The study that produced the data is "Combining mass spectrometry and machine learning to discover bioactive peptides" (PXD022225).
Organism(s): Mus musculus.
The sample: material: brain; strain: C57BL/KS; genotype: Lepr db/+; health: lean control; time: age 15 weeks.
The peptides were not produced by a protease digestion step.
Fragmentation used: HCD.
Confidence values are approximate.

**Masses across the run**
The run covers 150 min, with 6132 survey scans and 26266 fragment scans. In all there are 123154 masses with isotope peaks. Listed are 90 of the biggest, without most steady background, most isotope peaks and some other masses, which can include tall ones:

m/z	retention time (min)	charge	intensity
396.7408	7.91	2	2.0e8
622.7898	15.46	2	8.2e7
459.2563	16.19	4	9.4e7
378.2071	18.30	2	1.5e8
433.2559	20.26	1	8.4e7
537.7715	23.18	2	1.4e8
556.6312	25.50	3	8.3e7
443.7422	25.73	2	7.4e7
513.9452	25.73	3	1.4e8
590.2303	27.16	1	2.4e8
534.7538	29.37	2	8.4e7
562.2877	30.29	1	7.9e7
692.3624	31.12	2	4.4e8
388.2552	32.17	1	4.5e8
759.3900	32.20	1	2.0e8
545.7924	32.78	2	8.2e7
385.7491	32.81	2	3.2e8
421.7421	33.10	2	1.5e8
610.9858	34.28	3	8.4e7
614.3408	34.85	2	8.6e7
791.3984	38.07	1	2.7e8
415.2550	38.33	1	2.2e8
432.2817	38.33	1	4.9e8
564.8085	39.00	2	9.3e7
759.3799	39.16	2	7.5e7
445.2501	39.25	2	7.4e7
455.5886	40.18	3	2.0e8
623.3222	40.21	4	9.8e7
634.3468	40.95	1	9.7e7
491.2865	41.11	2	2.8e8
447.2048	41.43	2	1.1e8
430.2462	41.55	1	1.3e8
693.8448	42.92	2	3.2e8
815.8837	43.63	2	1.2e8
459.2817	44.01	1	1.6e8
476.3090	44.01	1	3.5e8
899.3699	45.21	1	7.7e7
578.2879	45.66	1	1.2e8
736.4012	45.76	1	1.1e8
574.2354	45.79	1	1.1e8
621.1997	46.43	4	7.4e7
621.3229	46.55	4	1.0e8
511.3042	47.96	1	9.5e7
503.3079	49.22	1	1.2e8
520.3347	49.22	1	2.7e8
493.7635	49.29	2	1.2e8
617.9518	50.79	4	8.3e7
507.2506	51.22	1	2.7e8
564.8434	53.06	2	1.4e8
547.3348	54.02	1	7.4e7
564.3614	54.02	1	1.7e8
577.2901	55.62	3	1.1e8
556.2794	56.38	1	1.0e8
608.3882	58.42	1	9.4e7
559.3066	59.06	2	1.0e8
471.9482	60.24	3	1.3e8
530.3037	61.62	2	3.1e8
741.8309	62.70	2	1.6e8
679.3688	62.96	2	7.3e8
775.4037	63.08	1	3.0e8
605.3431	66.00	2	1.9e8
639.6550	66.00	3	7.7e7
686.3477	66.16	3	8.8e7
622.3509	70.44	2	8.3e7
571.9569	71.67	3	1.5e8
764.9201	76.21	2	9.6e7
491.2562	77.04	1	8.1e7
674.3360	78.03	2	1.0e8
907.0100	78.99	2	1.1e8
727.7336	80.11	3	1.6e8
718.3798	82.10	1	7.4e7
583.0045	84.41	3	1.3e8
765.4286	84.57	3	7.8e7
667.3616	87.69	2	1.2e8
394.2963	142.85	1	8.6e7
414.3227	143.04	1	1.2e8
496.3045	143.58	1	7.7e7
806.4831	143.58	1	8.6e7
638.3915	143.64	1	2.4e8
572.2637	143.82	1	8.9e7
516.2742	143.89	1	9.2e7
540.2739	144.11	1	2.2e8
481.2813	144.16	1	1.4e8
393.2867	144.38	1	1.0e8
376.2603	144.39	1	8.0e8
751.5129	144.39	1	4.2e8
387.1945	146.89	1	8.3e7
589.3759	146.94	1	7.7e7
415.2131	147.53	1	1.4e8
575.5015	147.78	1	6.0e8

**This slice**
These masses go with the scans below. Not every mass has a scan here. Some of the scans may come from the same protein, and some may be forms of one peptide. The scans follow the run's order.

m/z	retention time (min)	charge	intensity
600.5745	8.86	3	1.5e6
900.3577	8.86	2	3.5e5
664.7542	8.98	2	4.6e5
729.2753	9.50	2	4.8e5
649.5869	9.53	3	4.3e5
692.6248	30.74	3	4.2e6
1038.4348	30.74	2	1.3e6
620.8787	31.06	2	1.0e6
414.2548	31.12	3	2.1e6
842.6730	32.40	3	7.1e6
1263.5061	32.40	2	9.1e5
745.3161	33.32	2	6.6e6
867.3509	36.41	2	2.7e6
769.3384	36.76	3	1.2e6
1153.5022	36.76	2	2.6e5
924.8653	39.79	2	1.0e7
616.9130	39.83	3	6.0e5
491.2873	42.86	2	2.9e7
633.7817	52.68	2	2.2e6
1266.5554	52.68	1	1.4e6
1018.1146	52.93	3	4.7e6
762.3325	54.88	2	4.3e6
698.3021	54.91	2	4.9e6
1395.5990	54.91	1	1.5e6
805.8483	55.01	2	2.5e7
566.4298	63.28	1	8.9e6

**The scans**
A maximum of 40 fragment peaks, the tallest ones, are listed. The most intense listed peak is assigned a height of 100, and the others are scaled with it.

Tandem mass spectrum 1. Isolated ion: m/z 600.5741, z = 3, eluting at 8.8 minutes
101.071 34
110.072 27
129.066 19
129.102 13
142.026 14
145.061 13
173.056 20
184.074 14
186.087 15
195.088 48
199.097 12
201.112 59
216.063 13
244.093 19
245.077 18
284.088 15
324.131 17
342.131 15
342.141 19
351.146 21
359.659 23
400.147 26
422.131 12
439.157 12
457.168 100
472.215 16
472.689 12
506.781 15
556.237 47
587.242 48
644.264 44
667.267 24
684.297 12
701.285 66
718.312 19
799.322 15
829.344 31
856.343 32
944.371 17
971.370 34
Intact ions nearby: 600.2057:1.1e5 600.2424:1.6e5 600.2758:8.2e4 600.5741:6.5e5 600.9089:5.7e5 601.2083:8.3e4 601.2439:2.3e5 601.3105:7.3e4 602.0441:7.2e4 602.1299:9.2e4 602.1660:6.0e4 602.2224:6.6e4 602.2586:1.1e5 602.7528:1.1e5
Marked peaks:
| m/z | ion |
|---|---|
| 400.147 | y_3 |
| 457.168 | y_4 |
| 556.237 | y_5 |
| 684.297 | y_6 |
| 799.322 | y_7 |
| 856.343 | y_8 |
| 971.370 | y_9 |
| 472.215 | b_4 |
| 587.242 | b_5 |
| 644.264 | b_6 |
| 701.285 | b_7 |
| 351.146 | b_7^2 |
| 829.344 | b_8 |
| 944.371 | b_9 |
| 472.689 | b_9^2 |
| 245.077 | y_2-H2O |
| 439.157 | y_4-H2O |
| 667.267 | y_6-NH3 |
| 342.141 | b_7-H2O^2 |
| 145.061 | internal DG-CO |
| 173.056 | internal DG |
| 186.087 | internal GQ |
| 195.088 | internal GH |
| 244.093 | internal QD |
| 324.131 | internal GHE |
| 101.071 | immonium Q |
| 110.072 | immonium H |
Sequences that fit: {"ARDEDGGQDGDQVGHED": "very strong"}

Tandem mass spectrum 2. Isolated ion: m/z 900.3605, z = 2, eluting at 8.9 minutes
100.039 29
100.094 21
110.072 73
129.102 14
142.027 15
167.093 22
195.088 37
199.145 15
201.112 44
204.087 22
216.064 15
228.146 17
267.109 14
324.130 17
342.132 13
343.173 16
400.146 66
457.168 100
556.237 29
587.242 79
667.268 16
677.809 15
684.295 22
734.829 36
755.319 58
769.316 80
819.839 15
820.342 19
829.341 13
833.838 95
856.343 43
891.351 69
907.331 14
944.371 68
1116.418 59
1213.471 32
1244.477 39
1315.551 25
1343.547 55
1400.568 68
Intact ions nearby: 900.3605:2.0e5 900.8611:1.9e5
Same neutral mass as scan 1, in a different charge state and at about the same time. Recurring here: that scan's b_5, b_8, b_9, y_3, y_4, y_5, y_6 and y_8.
Marked peaks:
| m/z | ion |
|---|---|
| 400.146 | y_3 |
| 457.168 | y_4 |
| 556.237 | y_5 |
| 684.295 | y_6 |
| 856.343 | y_8 |
| 1213.471 | y_12 |
| 228.146 | b_2 |
| 343.173 | b_3 |
| 587.242 | b_5 |
| 829.341 | b_8 |
| 944.371 | b_9 |
| 1116.418 | b_11 |
| 1244.477 | b_12 |
| 1343.547 | b_13 |
| 1400.568 | b_14 |
| 769.316 | b_15^2 |
| 833.838 | b_16^2 |
| 667.268 | y_6-NH3 |
| 1315.551 | a_13 |
| 891.351 | precursor-H2O^2 |
| 167.093 | internal GH-CO |
| 195.088 | internal GH |
| 267.109 | internal HE |
| 324.130 | internal GHE |
| 110.072 | immonium H |
Sequences that fit: {"ARDEDGGQDGDQVGHED": "very strong"}

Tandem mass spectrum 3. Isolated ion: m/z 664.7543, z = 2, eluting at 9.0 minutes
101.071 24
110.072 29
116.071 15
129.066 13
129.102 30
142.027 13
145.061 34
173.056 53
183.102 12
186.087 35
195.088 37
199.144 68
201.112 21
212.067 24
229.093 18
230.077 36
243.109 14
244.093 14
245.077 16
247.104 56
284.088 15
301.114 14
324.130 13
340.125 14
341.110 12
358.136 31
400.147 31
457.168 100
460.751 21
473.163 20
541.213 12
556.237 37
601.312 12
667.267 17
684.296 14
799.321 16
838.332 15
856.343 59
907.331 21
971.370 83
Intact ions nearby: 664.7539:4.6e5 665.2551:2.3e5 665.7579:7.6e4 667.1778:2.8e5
Against scan 1, this peptide measures about 471.21 Da lighter. Recurring here: that scan's y_3, y_4, y_5, y_6, y_7, y_8 and y_9. Shifted by that mass: that scan's b_6 to 173.056 (b_2 here), b_7 to 230.077 (b_3 here), b_8 to 358.136 (b_4 here), b_9 to 473.163 (b_5 here).
Marked peaks:
| m/z | ion |
|---|---|
| 400.147 | y_3 |
| 457.168 | y_4 |
| 556.237 | y_5 |
| 684.296 | y_6 |
| 799.321 | y_7 |
| 856.343 | y_8 |
| 971.370 | y_9 |
| 173.056 | b_2 |
| 230.077 | b_3 |
| 358.136 | b_4 |
| 473.163 | b_5 |
| 245.077 | y_2-H2O |
| 667.267 | y_6-NH3 |
| 838.332 | y_8-H2O |
| 541.213 | y_10-H2O^2 |
| 212.067 | b_3-H2O |
| 340.125 | b_4-H2O |
| 341.110 | b_4-NH3 |
| 145.061 | a_2 |
| 186.087 | internal GQ |
| 195.088 | internal GH |
| 243.109 | internal GGQ |
| 244.093 | internal QD |
| 301.114 | internal GQD |
| 324.130 | internal GHE |
| 101.071 | immonium Q |
| 110.072 | immonium H |
Sequences that fit: {"DGGQDGDQVGHED": "very strong"}

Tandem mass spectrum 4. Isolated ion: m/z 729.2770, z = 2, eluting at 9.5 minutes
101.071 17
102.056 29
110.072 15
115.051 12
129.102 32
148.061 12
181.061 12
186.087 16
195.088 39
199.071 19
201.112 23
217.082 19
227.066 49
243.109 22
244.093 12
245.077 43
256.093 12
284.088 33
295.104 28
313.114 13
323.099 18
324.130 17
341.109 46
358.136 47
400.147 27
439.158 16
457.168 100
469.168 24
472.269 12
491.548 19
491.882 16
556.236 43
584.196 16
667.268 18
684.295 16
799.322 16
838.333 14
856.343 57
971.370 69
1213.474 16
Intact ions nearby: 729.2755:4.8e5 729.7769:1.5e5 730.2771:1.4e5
Against scan 3, the neutral mass is about 129.05 Da heavier. The peaks in common include that scan's y_3, y_4, y_5, y_6, y_7, y_8 and y_9.
Marked peaks:
| m/z | ion |
|---|---|
| 400.147 | y_3 |
| 457.168 | y_4 |
| 556.236 | y_5 |
| 684.295 | y_6 |
| 799.322 | y_7 |
| 856.343 | y_8 |
| 971.370 | y_9 |
| 1213.474 | y_12 |
| 245.077 | b_2 |
| 439.158 | y_4-H2O |
| 667.268 | y_6-NH3 |
| 838.333 | y_8-H2O |
| 227.066 | b_2-H2O |
| 284.088 | b_3-H2O |
| 341.109 | b_4-H2O |
| 469.168 | b_5-H2O |
| 584.196 | b_6-H2O |
| 102.056 | a_1 |
| 217.082 | a_2 |
| 115.051 | internal GG |
| 186.087 | internal GQ |
| 195.088 | internal GH |
| 243.109 | internal GGQ |
| 244.093 | internal QD |
| 324.130 | internal GHE |
| 358.136 | internal DGGQ |
| 101.071 | immonium Q |
| 110.072 | immonium H |
Sequences that fit: {"EDGGQDGDQVGHED": "very strong"}

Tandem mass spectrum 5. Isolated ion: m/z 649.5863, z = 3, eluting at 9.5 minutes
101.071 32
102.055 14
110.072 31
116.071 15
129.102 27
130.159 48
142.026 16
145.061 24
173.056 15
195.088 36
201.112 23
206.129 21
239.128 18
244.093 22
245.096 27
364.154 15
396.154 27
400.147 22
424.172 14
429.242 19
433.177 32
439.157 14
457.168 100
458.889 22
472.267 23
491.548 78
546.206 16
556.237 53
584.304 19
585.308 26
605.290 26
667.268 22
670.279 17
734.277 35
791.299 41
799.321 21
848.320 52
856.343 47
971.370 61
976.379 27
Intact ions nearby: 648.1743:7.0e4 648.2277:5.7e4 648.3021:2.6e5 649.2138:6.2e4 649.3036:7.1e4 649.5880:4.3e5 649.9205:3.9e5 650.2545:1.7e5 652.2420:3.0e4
Against scan 2, this peptide measures about 147.03 Da heavier. Shared peaks include scan 2's y_3, y_4, y_5 and y_8. Shifted by that mass: scan 2's b_5 to 734.277 (b_6 here), b_8 to 976.379 (b_9 here).
Marked peaks:
| m/z | ion |
|---|---|
| 400.147 | y_3 |
| 457.168 | y_4 |
| 556.237 | y_5 |
| 799.321 | y_7 |
| 856.343 | y_8 |
| 971.370 | y_9 |
| 734.277 | b_6 |
| 791.299 | b_7 |
| 396.154 | b_7^2 |
| 848.320 | b_8 |
| 976.379 | b_9 |
| 546.206 | b_10^2 |
| 439.157 | y_4-H2O |
| 667.268 | y_6-NH3 |
| 670.279 | b_6-CH4SO |
| 145.061 | internal DG-CO |
| 173.056 | internal DG |
| 195.088 | internal GH |
| 244.093 | internal QD |
| 101.071 | immonium Q |
| 102.055 | immonium E |
| 110.072 | immonium H |
Sequences that fit: {"M[Oxidation]ARDEDGGQDGDQVGHED": "very strong"}

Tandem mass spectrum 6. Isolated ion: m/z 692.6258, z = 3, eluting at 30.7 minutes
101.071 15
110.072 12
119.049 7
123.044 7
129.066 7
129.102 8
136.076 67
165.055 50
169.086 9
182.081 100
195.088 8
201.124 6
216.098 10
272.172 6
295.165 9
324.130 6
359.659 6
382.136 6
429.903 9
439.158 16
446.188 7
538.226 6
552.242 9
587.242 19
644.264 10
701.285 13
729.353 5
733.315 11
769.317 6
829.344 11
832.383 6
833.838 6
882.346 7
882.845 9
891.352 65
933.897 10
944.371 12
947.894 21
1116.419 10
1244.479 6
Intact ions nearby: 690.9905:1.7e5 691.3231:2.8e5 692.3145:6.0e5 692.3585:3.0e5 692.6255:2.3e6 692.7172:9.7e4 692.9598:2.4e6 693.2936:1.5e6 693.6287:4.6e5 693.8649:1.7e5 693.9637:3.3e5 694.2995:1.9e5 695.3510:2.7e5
Compared with scan 2, this peptide measures about 276.15 Da heavier. The peaks in common include scan 2's b_5, b_8, b_9, b_11, b_12, b_15^2 and b_16^2. Moved by the same mass: that scan's y_4 to 733.315 (y_6 here), y_5 to 832.383 (y_7 here).
Marked peaks:
| m/z | ion |
|---|---|
| 182.081 | y_1 |
| 295.165 | y_2 |
| 733.315 | y_6 |
| 832.383 | y_7 |
| 587.242 | b_5 |
| 644.264 | b_6 |
| 701.285 | b_7 |
| 829.344 | b_8 |
| 944.371 | b_9 |
| 1116.419 | b_11 |
| 1244.479 | b_12 |
| 769.317 | b_15^2 |
| 833.838 | b_16^2 |
| 891.352 | b_17^2 |
| 947.894 | b_18^2 |
| 882.346 | b_17-H2O^2 |
| 882.845 | b_17-NH3^2 |
| 195.088 | internal GH |
| 324.130 | internal GHE |
| 382.136 | internal HED |
| 439.158 | internal GHED |
| 101.071 | immonium Q |
| 110.072 | immonium H |
| 136.076 | immonium Y |
Sequences that fit: {"ARDEDGGQDGDQVGHEDLY": "very strong"}

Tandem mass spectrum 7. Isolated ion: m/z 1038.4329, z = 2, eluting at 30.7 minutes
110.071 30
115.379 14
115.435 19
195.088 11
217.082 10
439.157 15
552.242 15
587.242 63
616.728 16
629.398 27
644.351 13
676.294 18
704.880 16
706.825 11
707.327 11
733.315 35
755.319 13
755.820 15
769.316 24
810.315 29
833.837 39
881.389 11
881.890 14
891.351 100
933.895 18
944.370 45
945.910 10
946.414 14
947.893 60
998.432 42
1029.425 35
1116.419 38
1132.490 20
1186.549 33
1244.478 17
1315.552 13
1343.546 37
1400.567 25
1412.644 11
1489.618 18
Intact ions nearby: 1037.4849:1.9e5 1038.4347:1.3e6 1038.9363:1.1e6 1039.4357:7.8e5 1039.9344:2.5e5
Same neutral mass as scan 6, in a different charge state and at about the same time. Recurring here: scan 6's b_9, b_11, b_12, b_15^2, b_16^2, b_17^2, b_18^2 and y_6.
Marked peaks:
| m/z | ion |
|---|---|
| 676.294 | y_5 |
| 733.315 | y_6 |
| 1132.490 | y_10 |
| 1489.618 | y_14 |
| 587.242 | b_5 |
| 944.370 | b_9 |
| 1116.419 | b_11 |
| 1244.478 | b_12 |
| 1343.546 | b_13 |
| 1400.567 | b_14 |
| 769.316 | b_15^2 |
| 833.837 | b_16^2 |
| 891.351 | b_17^2 |
| 947.893 | b_18^2 |
| 1315.552 | a_13 |
| 1029.425 | precursor-H2O^2 |
| 195.088 | internal GH |
| 439.157 | internal GHED |
| 110.071 | immonium H |
Sequences that fit: {"ARDEDGGQDGDQVGHEDLY": "very strong"}

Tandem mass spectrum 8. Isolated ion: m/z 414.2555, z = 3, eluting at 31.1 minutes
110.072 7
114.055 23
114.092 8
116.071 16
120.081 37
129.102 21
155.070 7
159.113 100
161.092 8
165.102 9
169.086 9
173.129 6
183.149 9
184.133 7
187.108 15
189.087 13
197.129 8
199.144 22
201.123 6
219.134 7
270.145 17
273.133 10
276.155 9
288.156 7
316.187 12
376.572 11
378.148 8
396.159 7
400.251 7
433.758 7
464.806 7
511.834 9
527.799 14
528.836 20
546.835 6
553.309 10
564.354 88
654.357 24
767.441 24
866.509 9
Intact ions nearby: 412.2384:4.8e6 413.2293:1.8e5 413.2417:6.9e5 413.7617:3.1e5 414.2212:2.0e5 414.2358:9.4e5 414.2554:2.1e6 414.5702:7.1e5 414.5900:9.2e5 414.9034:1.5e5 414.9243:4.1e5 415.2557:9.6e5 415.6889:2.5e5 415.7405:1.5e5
Marked peaks:
| m/z | ion |
|---|---|
| 219.134 | y_2 |
| 464.806 | y_8^2 |
| 528.836 | y_9^2 |
| 564.354 | y_10^2 |
| 376.572 | y_10^3 |
| 114.055 | b_1 |
| 201.123 | y_2-H2O |
Sequences that fit: {"[Acetyl]-AAQRLGKRVLS": "very strong"}

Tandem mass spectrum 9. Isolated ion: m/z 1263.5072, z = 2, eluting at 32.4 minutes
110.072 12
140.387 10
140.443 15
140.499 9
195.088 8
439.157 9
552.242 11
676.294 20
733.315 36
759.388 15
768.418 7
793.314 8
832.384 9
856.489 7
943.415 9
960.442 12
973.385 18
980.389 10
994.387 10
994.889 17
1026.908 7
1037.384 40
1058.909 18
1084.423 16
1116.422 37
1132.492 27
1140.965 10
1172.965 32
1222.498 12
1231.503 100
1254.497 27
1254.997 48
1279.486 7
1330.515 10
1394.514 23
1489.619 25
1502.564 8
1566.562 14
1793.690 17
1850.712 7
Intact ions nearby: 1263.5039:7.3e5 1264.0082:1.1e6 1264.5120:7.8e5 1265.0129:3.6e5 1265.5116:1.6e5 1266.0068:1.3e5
Compared with scan 6, the neutral mass is about 450.14 Da heavier. Recurring here: that scan's y_6 and y_7. Moved by the same mass, divided by the ion's charge: that scan's b_5 to 1037.384 (b_9 here), b_8 to 1279.486 (b_12 here), b_9 to 1394.514 (b_13 here), b_11 to 1566.562 (b_15 here), b_15^2 to 994.387 (b_19^2 here).
Marked peaks:
| m/z | ion |
|---|---|
| 676.294 | y_5 |
| 733.315 | y_6 |
| 832.384 | y_7 |
| 960.442 | y_8 |
| 1132.492 | y_10 |
| 1489.619 | y_14 |
| 793.314 | b_7 |
| 1037.384 | b_9 |
| 1279.486 | b_12 |
| 1394.514 | b_13 |
| 1566.562 | b_15 |
| 1793.690 | b_17 |
| 1850.712 | b_18 |
| 994.387 | b_19^2 |
| 1058.909 | b_20^2 |
| 1116.422 | b_21^2 |
| 1172.965 | b_22^2 |
| 943.415 | y_8-NH3 |
| 973.385 | b_9-CH4SO |
| 1330.515 | b_13-CH4SO |
| 1502.564 | b_15-CH4SO |
| 1231.503 | precursor-CH4SO^2 |
| 1254.497 | precursor-H2O^2 |
| 1254.997 | precursor-NH3^2 |
| 195.088 | internal GH |
| 439.157 | internal GHED |
| 110.072 | immonium H |
| 994.889 | b_19^2 13C |
Sequences that fit: {"SSEM[Oxidation]ARDEDGGQDGDQVGHEDLY": "very strong"}

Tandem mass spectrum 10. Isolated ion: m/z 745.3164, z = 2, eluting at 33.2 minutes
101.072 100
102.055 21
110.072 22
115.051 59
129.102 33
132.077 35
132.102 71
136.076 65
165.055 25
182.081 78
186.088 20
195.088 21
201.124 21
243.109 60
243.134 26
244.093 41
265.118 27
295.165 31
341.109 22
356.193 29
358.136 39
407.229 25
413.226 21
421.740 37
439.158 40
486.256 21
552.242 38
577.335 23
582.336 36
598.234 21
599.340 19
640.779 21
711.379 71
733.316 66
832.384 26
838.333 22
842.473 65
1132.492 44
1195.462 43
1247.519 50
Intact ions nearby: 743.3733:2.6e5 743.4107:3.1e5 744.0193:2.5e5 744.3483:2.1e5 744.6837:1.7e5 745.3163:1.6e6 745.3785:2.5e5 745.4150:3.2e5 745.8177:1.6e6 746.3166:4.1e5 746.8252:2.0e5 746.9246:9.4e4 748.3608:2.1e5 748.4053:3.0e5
Compared with scan 7, this peptide measures about 586.23 Da lighter. The peaks in common include scan 7's y_6 and y_10. Moved by the same mass, divided by the ion's charge: scan 7's b_9 to 358.136 (b_4 here), b_17^2 to 598.234 (b_12^2 here).
Marked peaks:
| m/z | ion |
|---|---|
| 182.081 | y_1 |
| 295.165 | y_2 |
| 733.316 | y_6 |
| 832.384 | y_7 |
| 1132.492 | y_10 |
| 1247.519 | y_11 |
| 115.051 | b_2 |
| 243.109 | b_3 |
| 358.136 | b_4 |
| 1195.462 | b_12 |
| 598.234 | b_12^2 |
| 341.109 | b_4-NH3 |
| 186.088 | internal GQ |
| 195.088 | internal GH |
| 244.093 | internal QD |
| 439.158 | internal GHED |
| 101.072 | immonium Q |
| 102.055 | immonium E |
| 110.072 | immonium H |
| 136.076 | immonium Y |
Sequences that fit: {"GGQDGDQVGHEDLY": "very strong"}

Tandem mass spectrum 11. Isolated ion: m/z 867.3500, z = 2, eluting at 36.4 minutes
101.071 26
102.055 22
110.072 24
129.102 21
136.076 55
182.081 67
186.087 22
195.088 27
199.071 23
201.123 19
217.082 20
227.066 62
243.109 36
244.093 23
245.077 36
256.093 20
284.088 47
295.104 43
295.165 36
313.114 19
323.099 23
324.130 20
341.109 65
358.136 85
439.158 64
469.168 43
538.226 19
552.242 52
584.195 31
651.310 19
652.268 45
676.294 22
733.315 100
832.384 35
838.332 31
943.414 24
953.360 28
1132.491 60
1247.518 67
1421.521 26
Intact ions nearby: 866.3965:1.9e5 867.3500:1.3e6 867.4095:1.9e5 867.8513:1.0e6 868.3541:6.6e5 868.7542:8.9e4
Relative to scan 10, this peptide measures about 244.07 Da heavier. The peaks in common include that scan's y_1, y_2, y_6, y_7, y_10 and y_11.
Marked peaks:
| m/z | ion |
|---|---|
| 182.081 | y_1 |
| 295.165 | y_2 |
| 676.294 | y_5 |
| 733.315 | y_6 |
| 832.384 | y_7 |
| 1132.491 | y_10 |
| 1247.518 | y_11 |
| 245.077 | b_2 |
| 943.414 | y_8-NH3 |
| 227.066 | b_2-H2O |
| 284.088 | b_3-H2O |
| 341.109 | b_4-H2O |
| 469.168 | b_5-H2O |
| 584.195 | b_6-H2O |
| 1421.521 | b_14-H2O |
| 102.055 | a_1 |
| 217.082 | a_2 |
| 186.087 | internal GQ |
| 195.088 | internal GH |
| 243.109 | internal GGQ |
| 244.093 | internal QD |
| 324.130 | internal GHE |
| 358.136 | internal DGGQ |
| 439.158 | internal GHED |
| 101.071 | immonium Q |
| 110.072 | immonium H |
| 136.076 | immonium Y |
Sequences that fit: {"EDGGQDGDQVGHEDLY": "very strong"}

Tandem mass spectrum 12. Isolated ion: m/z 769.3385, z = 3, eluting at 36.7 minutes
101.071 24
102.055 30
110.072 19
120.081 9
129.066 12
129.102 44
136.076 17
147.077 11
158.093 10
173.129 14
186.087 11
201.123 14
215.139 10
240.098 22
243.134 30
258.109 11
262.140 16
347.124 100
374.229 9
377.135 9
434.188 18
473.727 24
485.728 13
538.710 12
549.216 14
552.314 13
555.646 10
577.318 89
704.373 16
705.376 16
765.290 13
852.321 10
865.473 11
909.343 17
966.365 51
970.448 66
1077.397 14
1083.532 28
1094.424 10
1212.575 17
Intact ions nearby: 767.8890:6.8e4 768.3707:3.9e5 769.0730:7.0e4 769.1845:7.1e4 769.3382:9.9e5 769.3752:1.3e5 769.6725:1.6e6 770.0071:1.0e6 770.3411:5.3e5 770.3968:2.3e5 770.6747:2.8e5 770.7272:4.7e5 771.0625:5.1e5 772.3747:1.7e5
Marked peaks:
| m/z | ion |
|---|---|
| 262.140 | y_2 |
| 434.188 | y_4 |
| 549.216 | y_5 |
| 765.290 | y_7 |
| 852.321 | y_8 |
| 909.343 | y_9 |
| 966.365 | y_10 |
| 1094.424 | y_11 |
| 201.123 | b_2 |
| 552.314 | b_5 |
| 970.448 | b_9 |
| 485.728 | b_9^2 |
| 1083.532 | b_10 |
| 1212.575 | b_11 |
| 1077.397 | y_11-NH3 |
| 538.710 | y_11-H2O^2 |
| 173.129 | a_2 |
| 158.093 | internal QG-CO |
| 186.087 | internal QG |
| 215.139 | internal LT |
| 240.098 | internal EQ-H2O |
| 243.134 | internal IE |
| 258.109 | internal EQ |
| 101.071 | immonium Q |
| 102.055 | immonium E |
| 110.072 | immonium H |
Sequences that fit: {"SLTHLTDSDIEQGGSSEDGDKD": "very strong"}

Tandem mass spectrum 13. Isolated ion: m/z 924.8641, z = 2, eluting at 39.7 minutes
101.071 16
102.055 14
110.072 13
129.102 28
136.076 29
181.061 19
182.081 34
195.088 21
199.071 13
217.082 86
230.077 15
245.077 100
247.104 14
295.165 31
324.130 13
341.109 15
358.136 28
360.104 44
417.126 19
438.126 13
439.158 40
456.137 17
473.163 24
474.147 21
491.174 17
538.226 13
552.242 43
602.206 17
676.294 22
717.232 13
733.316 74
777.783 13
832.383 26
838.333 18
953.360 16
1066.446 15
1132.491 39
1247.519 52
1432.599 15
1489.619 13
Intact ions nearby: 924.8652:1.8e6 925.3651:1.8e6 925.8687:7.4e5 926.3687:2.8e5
Against scan 11, this peptide measures about 115.03 Da heavier. Recurring here: scan 11's y_1, y_2, y_5, y_6, y_7, y_10 and y_11. Shifted by that mass: scan 11's b_2 to 360.104 (b_3 here).
Marked peaks:
| m/z | ion |
|---|---|
| 182.081 | y_1 |
| 295.165 | y_2 |
| 676.294 | y_5 |
| 733.316 | y_6 |
| 832.383 | y_7 |
| 1132.491 | y_10 |
| 1247.519 | y_11 |
| 1432.599 | y_13 |
| 1489.619 | y_14 |
| 245.077 | b_2 |
| 360.104 | b_3 |
| 417.126 | b_4 |
| 474.147 | b_5 |
| 602.206 | b_6 |
| 717.232 | b_7 |
| 777.783 | b_15^2 |
| 456.137 | b_5-H2O |
| 217.082 | a_2 |
| 195.088 | internal GH |
| 230.077 | internal DGG |
| 324.130 | internal GHE |
| 358.136 | internal DGGQ |
| 439.158 | internal GHED |
| 101.071 | immonium Q |
| 102.055 | immonium E |
| 110.072 | immonium H |
| 136.076 | immonium Y |
Sequences that fit: {"DEDGGQDGDQVGHEDLY": "very strong"}

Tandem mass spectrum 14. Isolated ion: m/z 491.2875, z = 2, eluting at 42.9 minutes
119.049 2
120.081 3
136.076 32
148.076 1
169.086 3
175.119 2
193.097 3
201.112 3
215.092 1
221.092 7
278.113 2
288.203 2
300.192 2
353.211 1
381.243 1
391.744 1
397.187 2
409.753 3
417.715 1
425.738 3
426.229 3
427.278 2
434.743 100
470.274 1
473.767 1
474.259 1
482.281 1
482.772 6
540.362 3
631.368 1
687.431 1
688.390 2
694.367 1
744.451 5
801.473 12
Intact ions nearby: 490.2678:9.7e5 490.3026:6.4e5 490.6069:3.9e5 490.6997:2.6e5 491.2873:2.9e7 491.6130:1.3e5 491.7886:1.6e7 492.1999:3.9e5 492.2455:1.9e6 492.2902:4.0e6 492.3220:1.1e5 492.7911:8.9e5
Marked peaks:
| m/z | ion |
|---|---|
| 288.203 | y_2 |
| 381.243 | y_6^2 |
| 409.753 | y_7^2 |
| 221.092 | b_2 |
| 278.113 | b_3 |
| 694.367 | b_6 |
| 425.738 | b_7^2 |
| 427.278 | y_3-NH3 |
| 540.362 | y_4-NH3 |
| 687.431 | y_5-NH3 |
| 744.451 | y_6-NH3 |
| 801.473 | y_7-NH3 |
| 193.097 | a_2 |
| 482.281 | precursor-H2O^2 |
| 482.772 | precursor-NH3^2 |
| 120.081 | immonium F |
| 136.076 | immonium Y |
Sequences that fit: {"YGGFLRRI": "strong"}

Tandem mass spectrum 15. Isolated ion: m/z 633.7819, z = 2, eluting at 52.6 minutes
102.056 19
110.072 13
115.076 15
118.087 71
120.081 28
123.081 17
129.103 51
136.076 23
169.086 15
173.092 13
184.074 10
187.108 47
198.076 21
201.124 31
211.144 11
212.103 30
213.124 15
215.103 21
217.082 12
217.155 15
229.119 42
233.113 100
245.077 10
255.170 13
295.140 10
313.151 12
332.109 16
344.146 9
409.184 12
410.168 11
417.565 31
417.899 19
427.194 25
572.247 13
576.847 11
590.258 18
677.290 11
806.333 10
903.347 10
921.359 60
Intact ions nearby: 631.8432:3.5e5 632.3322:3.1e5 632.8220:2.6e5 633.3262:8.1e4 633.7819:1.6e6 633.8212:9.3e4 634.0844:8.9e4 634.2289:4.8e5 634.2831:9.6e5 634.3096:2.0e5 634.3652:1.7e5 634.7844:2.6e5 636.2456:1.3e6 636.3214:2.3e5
Marked peaks:
| m/z | ion |
|---|---|
| 118.087 | y_1 |
| 233.113 | y_2 |
| 212.103 | b_2 |
| 427.194 | b_4 |
| 590.258 | b_5 |
| 677.290 | b_6 |
| 806.333 | b_7 |
| 921.359 | b_8 |
| 215.103 | y_2-H2O |
| 409.184 | b_4-H2O |
| 410.168 | b_4-NH3 |
| 572.247 | b_5-H2O |
| 903.347 | b_8-H2O |
| 201.124 | internal DL-CO |
| 217.082 | internal SE |
| 229.119 | internal DL |
| 245.077 | internal ED |
| 295.140 | internal PNT-H2O |
| 313.151 | internal PNT |
| 332.109 | internal SED |
| 344.146 | internal DLD |
| 102.056 | immonium E |
| 136.076 | immonium Y |
Sequences that fit: {"NPNTYSEDLDV": "very strong"}

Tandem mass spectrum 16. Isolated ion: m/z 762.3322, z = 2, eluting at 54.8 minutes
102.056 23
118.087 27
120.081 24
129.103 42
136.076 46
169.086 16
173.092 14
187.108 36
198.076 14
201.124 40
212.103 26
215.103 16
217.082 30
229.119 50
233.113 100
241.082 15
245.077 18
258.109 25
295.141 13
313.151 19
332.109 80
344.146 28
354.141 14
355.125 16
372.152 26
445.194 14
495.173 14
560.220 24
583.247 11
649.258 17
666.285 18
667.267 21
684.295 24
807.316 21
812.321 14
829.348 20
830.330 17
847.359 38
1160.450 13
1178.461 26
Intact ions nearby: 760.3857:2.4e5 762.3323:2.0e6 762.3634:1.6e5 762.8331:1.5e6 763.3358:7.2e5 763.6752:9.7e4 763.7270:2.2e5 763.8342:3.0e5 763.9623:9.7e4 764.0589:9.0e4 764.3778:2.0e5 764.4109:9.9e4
Relative to scan 15, the neutral mass is about 257.10 Da heavier. Recurring here: scan 15's y_1 and y_2. Moved by the same mass: scan 15's b_4 to 684.295 (b_6 here), b_5 to 847.359 (b_7 here), b_8 to 1178.461 (b_10 here).
Marked peaks:
| m/z | ion |
|---|---|
| 118.087 | y_1 |
| 233.113 | y_2 |
| 258.109 | b_2 |
| 372.152 | b_3 |
| 583.247 | b_5 |
| 684.295 | b_6 |
| 847.359 | b_7 |
| 1178.461 | b_10 |
| 215.103 | y_2-H2O |
| 241.082 | b_2-NH3 |
| 354.141 | b_3-H2O |
| 355.125 | b_3-NH3 |
| 666.285 | b_6-H2O |
| 667.267 | b_6-NH3 |
| 829.348 | b_7-H2O |
| 830.330 | b_7-NH3 |
| 1160.450 | b_10-H2O |
| 201.124 | internal DL-CO |
| 212.103 | internal NP |
| 217.082 | internal SE |
| 229.119 | internal DL |
| 245.077 | internal ED |
| 295.141 | internal PNT-H2O |
| 313.151 | internal PNT |
| 332.109 | internal SED |
| 344.146 | internal DLD |
| 445.194 | internal SEDL |
| 495.173 | internal YSED |
| 102.056 | immonium E |
| 136.076 | immonium Y |
Sequences that fit: {"QENPNTYSEDLDV": "very strong"}

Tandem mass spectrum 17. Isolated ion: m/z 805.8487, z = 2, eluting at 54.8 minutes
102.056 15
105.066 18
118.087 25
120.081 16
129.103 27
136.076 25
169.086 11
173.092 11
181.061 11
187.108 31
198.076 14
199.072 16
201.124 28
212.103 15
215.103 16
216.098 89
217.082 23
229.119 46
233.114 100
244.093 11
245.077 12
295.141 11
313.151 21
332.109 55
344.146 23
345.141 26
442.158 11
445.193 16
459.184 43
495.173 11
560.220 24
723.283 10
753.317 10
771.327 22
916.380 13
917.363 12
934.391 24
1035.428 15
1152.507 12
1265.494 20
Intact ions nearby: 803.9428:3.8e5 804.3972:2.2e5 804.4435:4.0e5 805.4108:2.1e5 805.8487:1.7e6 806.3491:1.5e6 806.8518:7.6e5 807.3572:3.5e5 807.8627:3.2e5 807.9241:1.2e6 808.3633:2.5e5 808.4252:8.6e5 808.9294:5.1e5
Compared with scan 16, this peptide measures about 87.03 Da heavier. Recurring here: that scan's y_1 and y_2. Shifted by that mass: scan 16's b_2 to 345.141 (b_3 here), b_3 to 459.184 (b_4 here), b_6 to 771.327 (b_7 here), b_7 to 934.391 (b_8 here), b_10 to 1265.494 (b_11 here).
Marked peaks:
| m/z | ion |
|---|---|
| 118.087 | y_1 |
| 233.114 | y_2 |
| 1152.507 | y_10 |
| 216.098 | b_2 |
| 345.141 | b_3 |
| 459.184 | b_4 |
| 771.327 | b_7 |
| 934.391 | b_8 |
| 1265.494 | b_11 |
| 215.103 | y_2-H2O |
| 199.072 | b_2-NH3 |
| 442.158 | b_4-NH3 |
| 753.317 | b_7-H2O |
| 916.380 | b_8-H2O |
| 917.363 | b_8-NH3 |
| 201.124 | internal DL-CO |
| 212.103 | internal NP |
| 217.082 | internal SE |
| 229.119 | internal DL |
| 244.093 | internal EN |
| 245.077 | internal ED |
| 295.141 | internal PNT-H2O |
| 313.151 | internal PNT |
| 332.109 | internal SED |
| 344.146 | internal DLD |
| 445.193 | internal SEDL |
| 495.173 | internal YSED |
| 102.056 | immonium E |
| 136.076 | immonium Y |
Sequences that fit: {"SQENPNTYSEDLDV": "very strong"}

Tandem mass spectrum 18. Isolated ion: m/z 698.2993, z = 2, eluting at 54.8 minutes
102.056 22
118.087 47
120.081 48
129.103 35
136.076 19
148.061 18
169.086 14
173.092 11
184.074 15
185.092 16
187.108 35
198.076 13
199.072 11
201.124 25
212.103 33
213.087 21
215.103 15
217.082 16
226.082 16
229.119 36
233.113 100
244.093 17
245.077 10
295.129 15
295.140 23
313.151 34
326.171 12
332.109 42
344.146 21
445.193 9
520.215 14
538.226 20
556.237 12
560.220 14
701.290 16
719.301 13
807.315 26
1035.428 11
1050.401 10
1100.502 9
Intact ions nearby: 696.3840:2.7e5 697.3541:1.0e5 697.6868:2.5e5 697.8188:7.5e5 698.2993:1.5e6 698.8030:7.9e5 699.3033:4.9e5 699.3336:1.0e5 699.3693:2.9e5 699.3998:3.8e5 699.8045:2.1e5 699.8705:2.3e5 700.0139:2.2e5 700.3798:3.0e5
Relative to scan 16, the neutral mass is about 128.07 Da lighter. Recurring here: scan 16's y_1 and y_2. Shifted by that mass: scan 16's b_3 to 244.093 (b_2 here), b_6 to 556.237 (b_5 here), b_7 to 719.301 (b_6 here), b_10 to 1050.401 (b_9 here).
Marked peaks:
| m/z | ion |
|---|---|
| 118.087 | y_1 |
| 233.113 | y_2 |
| 244.093 | b_2 |
| 556.237 | b_5 |
| 719.301 | b_6 |
| 1050.401 | b_9 |
| 215.103 | y_2-H2O |
| 226.082 | b_2-H2O |
| 538.226 | b_5-H2O |
| 701.290 | b_6-H2O |
| 102.056 | a_1 |
| 313.151 | a_3 |
| 332.109 | internal SED |
| 344.146 | internal DLD |
| 445.193 | internal SEDL |
| 136.076 | immonium Y |
Sequences that fit: {"ENPNTYSEDLDV": "very strong"}

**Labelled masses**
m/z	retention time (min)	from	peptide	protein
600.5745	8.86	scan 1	ARDEDGGQDGDQVGHED	Pdyn
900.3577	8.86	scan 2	ARDEDGGQDGDQVGHED	Pdyn
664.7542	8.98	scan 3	DGGQDGDQVGHED	Pdyn
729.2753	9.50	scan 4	EDGGQDGDQVGHED	Pdyn
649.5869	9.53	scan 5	M[Oxidation]ARDEDGGQDGDQVGHED	Pdyn
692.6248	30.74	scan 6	ARDEDGGQDGDQVGHEDLY	Pdyn
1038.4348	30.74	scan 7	ARDEDGGQDGDQVGHEDLY	Pdyn
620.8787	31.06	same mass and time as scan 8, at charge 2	[Acetyl]-AAQRLGKRVLS	Ppp1r14a
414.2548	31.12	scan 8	[Acetyl]-AAQRLGKRVLS	Ppp1r14a
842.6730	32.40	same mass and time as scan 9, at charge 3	SSEM[Oxidation]ARDEDGGQDGDQVGHEDLY	Pdyn
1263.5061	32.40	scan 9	SSEM[Oxidation]ARDEDGGQDGDQVGHEDLY	Pdyn
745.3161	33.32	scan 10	GGQDGDQVGHEDLY	Pdyn
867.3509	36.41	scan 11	EDGGQDGDQVGHEDLY	Pdyn
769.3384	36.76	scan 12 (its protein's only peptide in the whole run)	SLTHLTDSDIEQGGSSEDGDKD	Lmtk2 (rests on one peptide)
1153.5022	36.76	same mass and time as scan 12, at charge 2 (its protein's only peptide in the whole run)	SLTHLTDSDIEQGGSSEDGDKD	Lmtk2 (rests on one peptide)
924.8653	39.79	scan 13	DEDGGQDGDQVGHEDLY	Pdyn
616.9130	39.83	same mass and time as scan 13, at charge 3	DEDGGQDGDQVGHEDLY	Pdyn
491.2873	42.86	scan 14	YGGFLRRI	Pdyn
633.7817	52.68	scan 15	NPNTYSEDLDV	Pdyn
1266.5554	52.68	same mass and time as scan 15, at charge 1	NPNTYSEDLDV	Pdyn
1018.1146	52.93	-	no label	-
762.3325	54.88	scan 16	QENPNTYSEDLDV	Pdyn
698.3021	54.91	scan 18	ENPNTYSEDLDV	Pdyn
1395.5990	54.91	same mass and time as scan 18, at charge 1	ENPNTYSEDLDV	Pdyn
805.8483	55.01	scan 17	SQENPNTYSEDLDV	Pdyn
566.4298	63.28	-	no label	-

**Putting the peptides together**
- Scans 1, 2, 3, 4, 5, 6, 7, 9, 10, 11, 13, 14, 15, 16, 17 and 18: 14 peptides of Proenkephalin-B (Pdyn, O35417). These scans cover residues 177-199, 202-209 and 235-248 of its 248 residues.